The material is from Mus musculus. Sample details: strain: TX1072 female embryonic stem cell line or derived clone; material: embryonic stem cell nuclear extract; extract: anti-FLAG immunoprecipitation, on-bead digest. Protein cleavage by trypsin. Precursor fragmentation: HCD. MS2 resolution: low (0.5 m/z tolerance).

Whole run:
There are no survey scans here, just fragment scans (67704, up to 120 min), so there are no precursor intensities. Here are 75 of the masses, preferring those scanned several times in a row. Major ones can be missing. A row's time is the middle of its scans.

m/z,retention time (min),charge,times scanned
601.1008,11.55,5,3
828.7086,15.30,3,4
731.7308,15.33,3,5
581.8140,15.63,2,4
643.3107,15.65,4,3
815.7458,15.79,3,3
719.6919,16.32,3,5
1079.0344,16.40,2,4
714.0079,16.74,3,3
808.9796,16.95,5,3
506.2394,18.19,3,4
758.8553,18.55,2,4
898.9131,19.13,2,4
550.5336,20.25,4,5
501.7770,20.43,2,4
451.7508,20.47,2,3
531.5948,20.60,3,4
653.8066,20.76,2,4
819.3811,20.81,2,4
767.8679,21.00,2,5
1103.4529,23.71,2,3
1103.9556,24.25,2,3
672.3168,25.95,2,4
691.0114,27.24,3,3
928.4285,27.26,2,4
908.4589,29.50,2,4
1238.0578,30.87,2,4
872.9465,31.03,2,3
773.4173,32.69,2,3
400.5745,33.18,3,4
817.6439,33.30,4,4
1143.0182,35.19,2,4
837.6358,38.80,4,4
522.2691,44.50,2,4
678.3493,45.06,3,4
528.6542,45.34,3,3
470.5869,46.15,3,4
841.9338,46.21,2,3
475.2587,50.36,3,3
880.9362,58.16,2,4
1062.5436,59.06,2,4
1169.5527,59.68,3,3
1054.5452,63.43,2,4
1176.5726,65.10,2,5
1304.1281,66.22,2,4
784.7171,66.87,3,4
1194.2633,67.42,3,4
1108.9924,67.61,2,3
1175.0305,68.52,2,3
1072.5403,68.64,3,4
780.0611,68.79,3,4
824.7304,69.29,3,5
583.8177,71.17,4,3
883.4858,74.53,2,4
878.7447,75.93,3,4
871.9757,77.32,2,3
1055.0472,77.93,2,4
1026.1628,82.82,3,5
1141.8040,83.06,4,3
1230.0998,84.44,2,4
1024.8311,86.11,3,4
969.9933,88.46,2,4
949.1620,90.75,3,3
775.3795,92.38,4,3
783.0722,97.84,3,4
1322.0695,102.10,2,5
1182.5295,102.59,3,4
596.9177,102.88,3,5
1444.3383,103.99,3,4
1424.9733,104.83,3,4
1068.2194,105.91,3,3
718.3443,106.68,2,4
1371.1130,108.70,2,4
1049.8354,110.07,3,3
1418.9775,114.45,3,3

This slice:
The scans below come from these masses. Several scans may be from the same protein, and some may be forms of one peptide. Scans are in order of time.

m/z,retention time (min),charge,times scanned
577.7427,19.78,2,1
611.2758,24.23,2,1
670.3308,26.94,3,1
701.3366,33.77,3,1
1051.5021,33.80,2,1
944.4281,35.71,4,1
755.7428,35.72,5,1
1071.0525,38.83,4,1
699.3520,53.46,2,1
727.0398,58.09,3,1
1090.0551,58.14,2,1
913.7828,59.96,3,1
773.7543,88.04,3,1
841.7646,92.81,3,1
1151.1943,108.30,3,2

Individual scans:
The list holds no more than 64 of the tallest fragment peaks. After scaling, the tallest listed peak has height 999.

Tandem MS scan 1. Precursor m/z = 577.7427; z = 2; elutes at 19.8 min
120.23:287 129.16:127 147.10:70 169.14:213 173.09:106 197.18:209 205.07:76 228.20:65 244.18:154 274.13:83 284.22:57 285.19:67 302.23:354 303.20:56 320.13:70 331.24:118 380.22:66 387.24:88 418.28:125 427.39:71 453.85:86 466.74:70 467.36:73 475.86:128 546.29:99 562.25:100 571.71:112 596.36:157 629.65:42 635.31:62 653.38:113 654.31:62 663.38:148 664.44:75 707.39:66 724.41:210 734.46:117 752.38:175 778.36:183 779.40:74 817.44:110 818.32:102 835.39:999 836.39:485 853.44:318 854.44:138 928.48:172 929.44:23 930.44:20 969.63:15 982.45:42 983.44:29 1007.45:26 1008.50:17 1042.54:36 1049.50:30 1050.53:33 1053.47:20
Peptide: DGFGDTCQSPK - 0.99
From: RIKEN cDNA 2900026A02 gene (2900026A02Rik, A0A1B0GR85)
Marked peaks: y1 at 147.10 | y2 at 244.18 | y3 at 331.24 | y5 at 562.25 | y6 at 663.38 | y7 at 778.36 | y8 at 835.39 | y8^2 at 418.28 | y9 at 982.45 | b2 at 173.09 | b3 at 320.13 | y1-18 at 129.16 | y8-18 at 817.44 | b3-18 at 302.23 | F immonium at 120.23 | y6 13C at 664.44 | y7 13C at 779.40 | y8 13C at 836.39 | y9 13C at 983.44

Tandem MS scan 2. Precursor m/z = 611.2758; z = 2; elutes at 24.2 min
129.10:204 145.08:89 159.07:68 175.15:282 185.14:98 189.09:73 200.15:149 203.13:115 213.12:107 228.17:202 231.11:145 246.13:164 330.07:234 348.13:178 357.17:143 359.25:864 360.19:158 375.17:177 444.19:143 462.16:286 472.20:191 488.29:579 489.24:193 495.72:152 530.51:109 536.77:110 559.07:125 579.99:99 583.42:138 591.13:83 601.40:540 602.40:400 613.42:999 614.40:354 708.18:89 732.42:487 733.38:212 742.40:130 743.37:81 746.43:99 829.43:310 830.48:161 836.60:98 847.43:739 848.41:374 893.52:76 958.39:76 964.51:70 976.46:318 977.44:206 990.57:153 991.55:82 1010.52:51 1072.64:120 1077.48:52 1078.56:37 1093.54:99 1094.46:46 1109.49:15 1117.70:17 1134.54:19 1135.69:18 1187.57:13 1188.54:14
Peptide: SGTEDMLEPSR - 0.99
From: RIKEN cDNA 2900026A02 gene (2900026A02Rik, A0A1B0GR85)
Marked peaks: y1 at 175.15 | y3 at 359.25 | y4 at 488.29 | y5 at 601.40 | y6 at 732.42 | y7 at 847.43 | y8 at 976.46 | y9 at 1077.48 | y10 at 1134.54 | b2 at 145.08 | b3 at 246.13 | b4 at 375.17 | y8-18 at 958.39 | b3-18 at 228.17 | b4-18 at 357.17 | b5-18 at 472.20 | a5 at 462.16 | y3 13C at 360.19 | y4 13C at 489.24 | y6 13C at 733.38 | y7 13C at 848.41 | y8 13C at 977.44 | y9 13C at 1078.56

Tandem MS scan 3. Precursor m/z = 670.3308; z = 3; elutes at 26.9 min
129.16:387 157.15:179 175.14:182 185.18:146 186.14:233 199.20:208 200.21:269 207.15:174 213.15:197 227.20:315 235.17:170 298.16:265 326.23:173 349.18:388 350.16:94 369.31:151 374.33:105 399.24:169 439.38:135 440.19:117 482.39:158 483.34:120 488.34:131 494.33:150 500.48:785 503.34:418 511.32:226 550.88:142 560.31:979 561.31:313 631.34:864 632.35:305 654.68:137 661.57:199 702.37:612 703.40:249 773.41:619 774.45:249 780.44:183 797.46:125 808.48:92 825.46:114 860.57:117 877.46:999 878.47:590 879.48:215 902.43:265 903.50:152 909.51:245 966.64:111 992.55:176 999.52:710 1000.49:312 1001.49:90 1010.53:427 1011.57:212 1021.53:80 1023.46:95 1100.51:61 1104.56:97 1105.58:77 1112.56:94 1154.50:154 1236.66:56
Peptide: GKPDLPATETPEAAAGPCQR - 0.99
From: RIKEN cDNA 2900026A02 gene (2900026A02Rik, A0A1B0GR85)
Marked peaks: y1 at 175.14 | y4 at 503.34 | y5 at 560.31 | y6 at 631.34 | y7 at 702.37 | y8 at 773.41 | y9 at 902.43 | y10 at 999.52 | y10^2 at 500.48 | y11 at 1100.51 | y11^2 at 550.88 | b2 at 186.14 | b5 at 511.32 | b8 at 780.44 | b9 at 909.51 | b10 at 1010.53 | b12 at 1236.66 | b13^2 at 654.68 | y1-18 at 157.15 | y16-18^2 at 797.46 | b5-17 at 494.33 | b10-18 at 992.55 | y5 13C at 561.31 | y6 13C at 632.35 | y7 13C at 703.40 | y8 13C at 774.45 | y9 13C at 903.50 | y10 13C at 1000.49 | b10 13C at 1011.57

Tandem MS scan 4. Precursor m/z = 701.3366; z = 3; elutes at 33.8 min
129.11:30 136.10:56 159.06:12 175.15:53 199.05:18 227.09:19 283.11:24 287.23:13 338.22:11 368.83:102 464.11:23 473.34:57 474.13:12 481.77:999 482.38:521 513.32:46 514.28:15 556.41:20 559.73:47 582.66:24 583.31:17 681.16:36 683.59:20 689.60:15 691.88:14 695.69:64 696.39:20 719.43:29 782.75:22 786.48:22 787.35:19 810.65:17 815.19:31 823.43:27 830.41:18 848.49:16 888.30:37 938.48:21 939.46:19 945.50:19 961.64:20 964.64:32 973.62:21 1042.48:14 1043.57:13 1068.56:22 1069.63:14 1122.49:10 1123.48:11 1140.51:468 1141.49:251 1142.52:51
Peptide: YFDRINESDPEYLRER - 0.99
From: Gamma-adducin (Add3, Q9QYB5)
Marked peaks: y1 at 175.15 | y5^2 at 368.83 | y7^2 at 481.77 | b7 at 938.48 | b8^2 at 513.32 | b9 at 1140.51 | b15^2 at 964.64 | y4-17 at 556.41 | y5-17 at 719.43 | b9 13C at 1141.49

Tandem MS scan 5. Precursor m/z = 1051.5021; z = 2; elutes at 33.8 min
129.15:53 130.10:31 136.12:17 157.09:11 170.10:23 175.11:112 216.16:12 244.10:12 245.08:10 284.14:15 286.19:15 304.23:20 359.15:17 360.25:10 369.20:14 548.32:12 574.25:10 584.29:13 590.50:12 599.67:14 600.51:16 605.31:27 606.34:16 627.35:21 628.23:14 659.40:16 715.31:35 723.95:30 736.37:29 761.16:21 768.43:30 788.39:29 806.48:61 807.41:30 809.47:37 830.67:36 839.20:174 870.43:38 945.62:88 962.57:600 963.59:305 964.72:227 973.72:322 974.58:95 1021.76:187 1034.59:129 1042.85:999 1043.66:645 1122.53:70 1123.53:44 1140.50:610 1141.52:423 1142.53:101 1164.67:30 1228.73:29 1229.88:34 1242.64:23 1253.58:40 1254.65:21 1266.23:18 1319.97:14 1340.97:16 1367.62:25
Peptide: YFDRINESDPEYLRER - 0.99
From: Gamma-adducin (Add3, Q9QYB5)
Marked peaks: y1 at 175.11 | y2 at 304.23 | y5 at 736.37 | y7 at 962.57 | y9 at 1164.67 | y12^2 at 761.16 | y13^2 at 839.20 | b6 at 809.47 | b9 at 1140.50 | y7-17 at 945.62 | b9-18 at 1122.53 | precursor-18^2 at 1042.85 | y7 13C at 963.59 | b9 13C at 1141.52

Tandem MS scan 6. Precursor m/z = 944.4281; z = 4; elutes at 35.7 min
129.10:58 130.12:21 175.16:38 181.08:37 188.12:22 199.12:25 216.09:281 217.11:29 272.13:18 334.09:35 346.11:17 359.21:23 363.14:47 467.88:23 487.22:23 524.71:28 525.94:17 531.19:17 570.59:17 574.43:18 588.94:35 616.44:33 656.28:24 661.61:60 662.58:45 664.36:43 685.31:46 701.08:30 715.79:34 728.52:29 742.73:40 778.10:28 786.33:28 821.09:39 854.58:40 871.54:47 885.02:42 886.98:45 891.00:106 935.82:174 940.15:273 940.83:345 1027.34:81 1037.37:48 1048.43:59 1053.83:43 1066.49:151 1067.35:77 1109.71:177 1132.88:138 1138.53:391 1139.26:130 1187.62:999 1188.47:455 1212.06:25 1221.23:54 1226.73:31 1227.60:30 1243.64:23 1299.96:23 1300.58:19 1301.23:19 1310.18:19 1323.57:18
Peptide: SQFSESESRSPLEEESHSTWMFKDSTEEKSPR - 0.99
From: RIKEN cDNA 2900026A02 gene (2900026A02Rik, A0A1B0GR85)
Marked peaks: y1 at 175.16 | y2 at 272.13 | y3 at 359.21 | y4 at 487.22 | y5 at 616.44 | y9 at 1048.43 | y9^2 at 524.71 | y10^2 at 588.94 | y11 at 1323.57 | y13^2 at 821.09 | y14^2 at 871.54 | y17^2 at 1027.34 | y27^3 at 1066.49 | y29^3 at 1138.53 | y30^3 at 1187.62 | b2 at 216.09 | b3 at 363.14 | b21^2 at 1226.73 | b22^2 at 1299.96 | b2-17 at 199.12 | a2 at 188.12 | precursor-18^4 at 940.15

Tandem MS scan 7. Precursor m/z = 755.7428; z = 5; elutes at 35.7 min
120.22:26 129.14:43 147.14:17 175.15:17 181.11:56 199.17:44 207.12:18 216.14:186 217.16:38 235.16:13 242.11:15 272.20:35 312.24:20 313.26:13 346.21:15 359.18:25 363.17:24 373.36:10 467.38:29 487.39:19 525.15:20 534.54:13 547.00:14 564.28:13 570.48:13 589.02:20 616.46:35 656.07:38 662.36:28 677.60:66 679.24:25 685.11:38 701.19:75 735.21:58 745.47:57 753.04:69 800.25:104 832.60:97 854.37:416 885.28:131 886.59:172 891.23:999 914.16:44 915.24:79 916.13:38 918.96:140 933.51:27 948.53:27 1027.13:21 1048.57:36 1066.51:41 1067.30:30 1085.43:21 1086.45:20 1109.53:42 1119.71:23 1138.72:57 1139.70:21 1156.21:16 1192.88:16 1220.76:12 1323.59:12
The same neutral mass as scan 6, at another charge and at about the same time. The peaks in common include scan 6's b2, b3, y2, y3, y5, y9 and y17^2.
Peptide: SQFSESESRSPLEEESHSTWMFKDSTEEKSPR - 0.99
From: RIKEN cDNA 2900026A02 gene (2900026A02Rik, A0A1B0GR85)
Marked peaks: y2 at 272.20 | y3 at 359.18 | y5 at 616.46 | y6 at 745.47 | y8 at 933.51 | y8^2 at 467.38 | y9 at 1048.57 | y11^2 at 662.36 | y17^2 at 1027.13 | y17^3 at 685.11 | b2 at 216.14 | b3 at 363.17 | b2-17 at 199.17 | a8 at 854.37 | F immonium at 120.22

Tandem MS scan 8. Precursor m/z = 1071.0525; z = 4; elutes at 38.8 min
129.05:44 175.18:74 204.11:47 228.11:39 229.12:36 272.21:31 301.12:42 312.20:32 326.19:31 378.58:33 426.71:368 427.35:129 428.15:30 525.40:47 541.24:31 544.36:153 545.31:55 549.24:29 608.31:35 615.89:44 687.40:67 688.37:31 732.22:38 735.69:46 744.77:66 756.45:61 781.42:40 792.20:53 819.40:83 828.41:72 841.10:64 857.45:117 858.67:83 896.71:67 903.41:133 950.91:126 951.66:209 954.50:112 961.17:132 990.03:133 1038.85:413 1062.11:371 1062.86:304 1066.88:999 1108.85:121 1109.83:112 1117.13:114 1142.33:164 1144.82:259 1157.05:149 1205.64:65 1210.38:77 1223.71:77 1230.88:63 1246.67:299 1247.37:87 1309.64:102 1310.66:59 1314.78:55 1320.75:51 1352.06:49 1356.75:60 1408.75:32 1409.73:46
Peptide: RQQRPADGLTSPTCALQRPPLSHQQAQTQEVTPDALQGR with an M+1 precursor - 0.80 or something unlisted - 0.20
From: RIKEN cDNA 2900026A02 gene (2900026A02Rik, A0A1B0GR85), if the peptide is right
Marked peaks: y1 at 175.18 | y5 at 544.36 | y8 at 857.45 | y12 at 1314.78 | b7^2 at 426.71 | b13 at 1408.75 | b19^2 at 1038.85 | b30^3 at 1108.85 | b34^3 at 1246.67 | b23-18^2 at 1247.37 | a1 at 129.05 | y21-18^2 or b31^3 at 1142.33 | y5 13C at 545.31

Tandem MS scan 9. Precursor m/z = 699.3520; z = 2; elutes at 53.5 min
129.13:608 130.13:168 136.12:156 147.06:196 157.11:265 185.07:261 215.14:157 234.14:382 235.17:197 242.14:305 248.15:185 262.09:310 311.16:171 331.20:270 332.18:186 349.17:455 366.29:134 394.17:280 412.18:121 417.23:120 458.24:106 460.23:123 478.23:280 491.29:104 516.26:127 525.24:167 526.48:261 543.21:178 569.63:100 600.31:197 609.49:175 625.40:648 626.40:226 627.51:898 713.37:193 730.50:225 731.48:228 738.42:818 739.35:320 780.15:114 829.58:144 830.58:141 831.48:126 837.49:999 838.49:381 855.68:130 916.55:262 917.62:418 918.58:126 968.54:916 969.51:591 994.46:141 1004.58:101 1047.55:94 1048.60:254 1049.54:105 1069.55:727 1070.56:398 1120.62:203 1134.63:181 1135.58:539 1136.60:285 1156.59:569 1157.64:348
Peptide: SGPSTMVLFETTK - 0.99
From: RIKEN cDNA 2900026A02 gene (2900026A02Rik, A0A1B0GR85)
Marked peaks: y1 at 147.06 | y2 at 248.15 | y3 at 349.17 | y4 at 478.23 | y5 at 625.40 | y6 at 738.42 | y7 at 837.49 | y8 at 968.54 | y9 at 1069.55 | y10 at 1156.59 | y11^2 at 627.51 | b3 at 242.14 | y1-18 at 129.13 | y3-18 at 331.20 | y4-18 at 460.23 | b4-18 at 311.16 | b5-18 at 412.18 | b6-18 at 543.21 | y5 13C at 626.40 | y6 13C at 739.35 | y7 13C at 838.49 | y8 13C at 969.51 | y9 13C at 1070.56 | y10 13C at 1157.64

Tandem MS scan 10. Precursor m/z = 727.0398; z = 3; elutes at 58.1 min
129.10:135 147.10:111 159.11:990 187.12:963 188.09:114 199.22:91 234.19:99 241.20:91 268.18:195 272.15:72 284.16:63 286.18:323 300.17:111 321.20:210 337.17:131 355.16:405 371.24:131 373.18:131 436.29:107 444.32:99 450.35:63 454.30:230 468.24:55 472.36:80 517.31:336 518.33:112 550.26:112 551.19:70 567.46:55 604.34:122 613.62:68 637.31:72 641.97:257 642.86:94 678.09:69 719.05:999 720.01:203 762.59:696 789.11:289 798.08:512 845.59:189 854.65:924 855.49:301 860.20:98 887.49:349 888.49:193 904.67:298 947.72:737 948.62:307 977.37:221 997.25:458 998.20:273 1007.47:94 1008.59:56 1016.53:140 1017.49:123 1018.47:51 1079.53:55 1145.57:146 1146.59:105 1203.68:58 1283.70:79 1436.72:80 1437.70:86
Peptide: SVVSVLASPGHEEPWSPVSSK - 0.99
From: RIKEN cDNA 2900026A02 gene (2900026A02Rik, A0A1B0GR85)
Marked peaks: y1 at 147.10 | y2 at 234.19 | y3 at 321.20 | y5 at 517.31 | y6 at 604.34 | y8 at 887.49 | y9 at 1016.53 | y10 at 1145.57 | y11^2 at 641.97 | y13 at 1436.72 | y13^2 at 719.05 | y14^2 at 762.59 | y15^2 at 798.08 | y16^2 at 854.65 | y18^2 at 947.72 | y19^2 at 997.25 | b2 at 187.12 | b3 at 286.18 | b4 at 373.18 | b5 at 472.36 | y1-18 at 129.10 | y16-18^2 at 845.59 | b3-18 at 268.18 | b4-18 at 355.16 | b5-18 at 454.30 | b6-18 at 567.46 | a5 or y8^2 at 444.32 | W immonium at 159.11 | y5 13C at 518.33 | y8 13C at 888.49 | y10 13C at 1146.59 | y13 13C at 1437.70

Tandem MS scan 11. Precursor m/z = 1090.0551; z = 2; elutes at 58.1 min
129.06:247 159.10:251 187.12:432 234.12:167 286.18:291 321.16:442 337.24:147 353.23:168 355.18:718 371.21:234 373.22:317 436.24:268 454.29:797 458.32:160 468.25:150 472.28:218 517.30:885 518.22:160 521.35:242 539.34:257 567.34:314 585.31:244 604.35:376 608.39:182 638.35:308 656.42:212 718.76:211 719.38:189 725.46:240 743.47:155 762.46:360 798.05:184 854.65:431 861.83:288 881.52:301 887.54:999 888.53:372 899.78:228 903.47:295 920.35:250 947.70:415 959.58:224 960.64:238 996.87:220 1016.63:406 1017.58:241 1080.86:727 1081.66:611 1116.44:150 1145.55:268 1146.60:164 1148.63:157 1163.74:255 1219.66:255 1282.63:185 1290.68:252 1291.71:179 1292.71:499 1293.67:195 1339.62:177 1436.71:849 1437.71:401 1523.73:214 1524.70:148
Same neutral mass as scan 10, at another charge and at about the same time. The peaks in common include that scan's y9, y10, y13, y13^2, y14^2, y15^2, y16^2 and y18^2.
Peptide: SVVSVLASPGHEEPWSPVSSK - 0.99
From: RIKEN cDNA 2900026A02 gene (2900026A02Rik, A0A1B0GR85)
Marked peaks: y2 at 234.12 | y3 at 321.16 | y5 at 517.30 | y6 at 604.35 | y8 at 887.54 | y9 at 1016.63 | y10 at 1145.55 | y11 at 1282.63 | y12 at 1339.62 | y13 at 1436.71 | y13^2 at 718.76 | y14 at 1523.73 | y14^2 at 762.46 | y15^2 at 798.05 | y16^2 at 854.65 | y18^2 at 947.70 | b2 at 187.12 | b3 at 286.18 | b4 at 373.22 | b5 at 472.28 | b6 at 585.31 | b7 at 656.42 | b8 at 743.47 | b12 at 1163.74 | b13 at 1292.71 | y1-18 at 129.06 | b4-18 at 355.18 | b5-18 at 454.29 | b6-18 at 567.34 | b7-18 at 638.35 | b8-18 at 725.46 | precursor-18^2 at 1080.86 | y5 13C at 518.22 | y8 13C at 888.53 | y9 13C at 1017.58 | y10 13C at 1146.60 | b13 13C at 1293.67 | y13 13C at 1437.71 | y14 13C at 1524.70

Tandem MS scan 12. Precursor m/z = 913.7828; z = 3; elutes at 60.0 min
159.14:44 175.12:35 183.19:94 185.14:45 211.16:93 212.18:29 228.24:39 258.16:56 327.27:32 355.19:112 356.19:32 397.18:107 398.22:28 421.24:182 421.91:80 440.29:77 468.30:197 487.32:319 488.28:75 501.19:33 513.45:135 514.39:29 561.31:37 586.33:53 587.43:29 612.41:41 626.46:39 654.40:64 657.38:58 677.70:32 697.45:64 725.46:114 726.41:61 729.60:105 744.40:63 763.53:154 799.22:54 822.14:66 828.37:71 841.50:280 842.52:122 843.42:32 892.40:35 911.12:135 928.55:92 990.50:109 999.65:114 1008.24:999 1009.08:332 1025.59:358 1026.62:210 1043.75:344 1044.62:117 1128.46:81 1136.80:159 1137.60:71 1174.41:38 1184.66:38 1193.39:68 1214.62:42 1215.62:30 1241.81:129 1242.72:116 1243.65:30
Peptide: SGLPLWAPPHSAPGENCPSPSAVPAGSR - 0.99
From: RIKEN cDNA 2900026A02 gene (2900026A02Rik, A0A1B0GR85)
Marked peaks: y1 at 175.12 | y5 at 487.32 | y6 at 586.33 | y7 at 657.38 | y8 at 744.40 | y9 at 841.50 | y9^2 at 421.24 | y10 at 928.55 | y11 at 1025.59 | y11^2 at 513.45 | y12 at 1128.46 | y16^2 at 763.53 | y19^2 at 911.12 | y21^2 at 1008.24 | y22^2 at 1043.75 | y23^2 at 1136.80 | y24^2 at 1193.39 | y25^2 at 1241.81 | b3 at 258.16 | b4 at 355.19 | b5 at 468.30 | b6 at 654.40 | b7 at 725.46 | b12 at 1214.62 | a4 at 327.27 | a5 at 440.29 | a6 at 626.46 | a7 at 697.45 | W immonium at 159.14 | b4 13C at 356.19 | y5 13C at 488.28 | y11 13C at 1026.62 | b12 13C at 1215.62

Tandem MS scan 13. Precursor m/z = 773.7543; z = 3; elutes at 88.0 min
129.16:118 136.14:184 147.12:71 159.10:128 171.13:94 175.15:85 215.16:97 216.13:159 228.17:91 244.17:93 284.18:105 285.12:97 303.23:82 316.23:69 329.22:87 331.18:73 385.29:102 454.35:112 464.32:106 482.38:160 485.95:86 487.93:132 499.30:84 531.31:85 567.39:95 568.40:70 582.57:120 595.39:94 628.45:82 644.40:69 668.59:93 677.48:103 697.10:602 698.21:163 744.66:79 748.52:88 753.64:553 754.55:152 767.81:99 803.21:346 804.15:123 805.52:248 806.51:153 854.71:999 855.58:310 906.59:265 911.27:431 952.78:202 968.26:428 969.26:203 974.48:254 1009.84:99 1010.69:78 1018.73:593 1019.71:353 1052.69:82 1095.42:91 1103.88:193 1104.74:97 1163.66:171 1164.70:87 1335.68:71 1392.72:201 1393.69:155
Peptide: LGITNLCVIGGDGSLTGANLFRK - 0.99
From: ATP-dependent 6-phosphofructokinase, platelet type (Pfkp, Q9WUA3)
Marked peaks: y1 at 147.12 | y2 at 303.23 | y5 at 677.48 | y6 at 748.52 | y7 at 805.52 | y8 at 906.59 | y11 at 1163.66 | y11^2 at 582.57 | y13 at 1335.68 | y13^2 at 668.59 | y14 at 1392.72 | y14^2 at 697.10 | y15^2 at 753.64 | y16^2 at 803.21 | y17^2 at 854.71 | y18^2 at 911.27 | y19^2 at 968.26 | y20^2 at 1018.73 | y22^2 at 1103.88 | b2 at 171.13 | b3 at 284.18 | b4 at 385.29 | b5 at 499.30 | y1-18 at 129.16 | y15-18^2 at 744.66 | b5-17 at 482.38 | b6-17 at 595.39 | precursor-18^3 at 767.81 | y7 13C at 806.51 | y11 13C at 1164.70 | y14 13C at 1393.69

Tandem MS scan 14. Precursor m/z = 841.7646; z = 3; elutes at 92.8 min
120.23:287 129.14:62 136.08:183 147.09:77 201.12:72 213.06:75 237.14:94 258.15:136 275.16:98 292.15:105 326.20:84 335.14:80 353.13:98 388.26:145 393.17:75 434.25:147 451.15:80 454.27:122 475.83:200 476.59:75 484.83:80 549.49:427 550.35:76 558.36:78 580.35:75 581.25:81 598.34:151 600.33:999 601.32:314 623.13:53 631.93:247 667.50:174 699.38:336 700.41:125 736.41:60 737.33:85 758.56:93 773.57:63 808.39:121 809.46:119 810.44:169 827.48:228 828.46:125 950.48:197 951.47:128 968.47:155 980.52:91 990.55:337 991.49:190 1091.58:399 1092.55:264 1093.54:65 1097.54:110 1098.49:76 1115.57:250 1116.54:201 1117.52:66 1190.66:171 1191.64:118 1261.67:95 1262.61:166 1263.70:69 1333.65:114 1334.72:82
Peptide: QGPSVEPTATFFAVTYQVPDIQK - 0.99
From: RIKEN cDNA 2900026A02 gene (2900026A02Rik, A0A1B0GR85)
Marked peaks: y1 at 147.09 | y2 at 275.16 | y3 at 388.26 | y5 at 600.33 | y6 at 699.38 | y7 at 827.48 | y8 at 990.55 | y9 at 1091.58 | y10 at 1190.66 | y11 at 1261.67 | b6 at 598.34 | b9^2 at 434.25 | b10 at 968.47 | b10^2 at 484.83 | b11 at 1115.57 | b11^2 at 558.36 | b12 at 1262.61 | b13 at 1333.65 | b13^2 at 667.50 | y1-18 at 129.14 | y2-17 at 258.15 | y7-17 at 810.44 | b4-17 at 353.13 | b5-18 at 451.15 | b6-18 at 580.35 | b6-17 at 581.25 | b10-18 at 950.48 | b11-18 at 1097.54 | b11-18^2 at 549.49 | b15-18^2 at 758.56 | F immonium at 120.23 | Y immonium at 136.08 | y5 13C at 601.32 | y6 13C at 700.41 | y7 13C at 828.46 | y8 13C at 991.49 | y9 13C at 1092.55 | b11 13C at 1116.54 | y10 13C at 1191.64 | b12 13C at 1263.70 | b13 13C at 1334.72

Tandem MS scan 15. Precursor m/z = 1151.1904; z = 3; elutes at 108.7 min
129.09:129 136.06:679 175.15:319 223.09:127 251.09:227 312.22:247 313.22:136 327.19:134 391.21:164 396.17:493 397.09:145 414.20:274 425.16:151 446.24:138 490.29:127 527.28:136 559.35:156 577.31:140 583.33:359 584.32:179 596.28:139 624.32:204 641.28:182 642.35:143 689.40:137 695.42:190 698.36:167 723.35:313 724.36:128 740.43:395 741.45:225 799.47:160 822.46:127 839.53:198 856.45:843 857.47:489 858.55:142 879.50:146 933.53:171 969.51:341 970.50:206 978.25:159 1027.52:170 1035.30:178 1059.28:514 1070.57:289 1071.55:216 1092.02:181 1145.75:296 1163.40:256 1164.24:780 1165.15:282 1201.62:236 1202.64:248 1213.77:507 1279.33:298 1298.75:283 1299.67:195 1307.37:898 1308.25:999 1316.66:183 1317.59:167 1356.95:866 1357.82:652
Peptide: YSYLNVVGMVGSIDNDFCGTDMTIGTDSALHR - 0.99
From: ATP-dependent 6-phosphofructokinase, platelet type (Pfkp, Q9WUA3)
Marked peaks: y1 at 175.15 | y2 at 312.22 | y3 at 425.16 | y5 at 583.33 | y6 at 698.36 | y7 at 799.47 | y8 at 856.45 | y9 at 969.51 | y10 at 1070.57 | y11 at 1201.62 | y12 at 1316.66 | y19^2 at 1035.30 | y22^2 at 1163.40 | y25^2 at 1307.37 | y26^2 at 1356.95 | b2 at 251.09 | b3 at 414.20 | b4 at 527.28 | b5 at 641.28 | b6 at 740.43 | b7 at 839.53 | b9 at 1027.52 | b3-18 at 396.17 | b5-17 at 624.32 | b6-17 at 723.35 | b7-17 at 822.46 | b8-17 at 879.50 | a2 at 223.09 | Y immonium at 136.06 | b3-18 13C at 397.09 | y5 13C at 584.32 | b6-17 13C at 724.36 | b6 13C at 741.45 | y8 13C at 857.47 | y9 13C at 970.50 | y10 13C at 1071.55 | y12 13C at 1317.59

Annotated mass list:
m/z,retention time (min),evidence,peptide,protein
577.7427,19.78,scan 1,DGFGDTCQSPK,RIKEN cDNA 2900026A02 gene (A0A1B0GR85)
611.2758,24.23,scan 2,SGTEDMLEPSR,RIKEN cDNA 2900026A02 gene (A0A1B0GR85)
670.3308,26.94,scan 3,GKPDLPATETPEAAAGPCQR,RIKEN cDNA 2900026A02 gene (A0A1B0GR85)
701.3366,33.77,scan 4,YFDRINESDPEYLRER,Add3
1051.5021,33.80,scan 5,YFDRINESDPEYLRER,Add3
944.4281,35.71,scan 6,SQFSESESRSPLEEESHSTWMFKDSTEEKSPR,RIKEN cDNA 2900026A02 gene (A0A1B0GR85)
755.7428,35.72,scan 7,SQFSESESRSPLEEESHSTWMFKDSTEEKSPR,RIKEN cDNA 2900026A02 gene (A0A1B0GR85)
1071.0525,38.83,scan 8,RQQRPADGLTSPTCALQRPPLSHQQAQTQEVTPDALQGR with an M+1 precursor (uncertain),"RIKEN cDNA 2900026A02 gene (A0A1B0GR85), if the peptide is right"
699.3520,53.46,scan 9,SGPSTMVLFETTK,RIKEN cDNA 2900026A02 gene (A0A1B0GR85)
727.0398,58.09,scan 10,SVVSVLASPGHEEPWSPVSSK,RIKEN cDNA 2900026A02 gene (A0A1B0GR85)
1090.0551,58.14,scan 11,SVVSVLASPGHEEPWSPVSSK,RIKEN cDNA 2900026A02 gene (A0A1B0GR85)
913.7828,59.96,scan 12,SGLPLWAPPHSAPGENCPSPSAVPAGSR,RIKEN cDNA 2900026A02 gene (A0A1B0GR85)
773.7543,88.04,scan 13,LGITNLCVIGGDGSLTGANLFRK,Pfkp
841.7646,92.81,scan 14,QGPSVEPTATFFAVTYQVPDIQK,RIKEN cDNA 2900026A02 gene (A0A1B0GR85)
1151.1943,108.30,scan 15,YSYLNVVGMVGSIDNDFCGTDMTIGTDSALHR,Pfkp

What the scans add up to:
- Scans 1, 2, 3, 6, 7, 9, 10, 11, 12 and 14: 8 peptides of RIKEN cDNA 2900026A02 gene (2900026A02Rik, A0A1B0GR85). These scans cover residues 138-150, 815-825, 989-1011, 1018-1028, 1038-1058, 1261-1288, 1403-1422 and 1629-1660 of its 1767 residues. Scan 8 may belong here too.
- Scans 13 and 15: 2 peptides of ATP-dependent 6-phosphofructokinase, platelet type (Pfkp, Q9WUA3). These scans cover residues 116-138 and 161-192 of its 784 residues.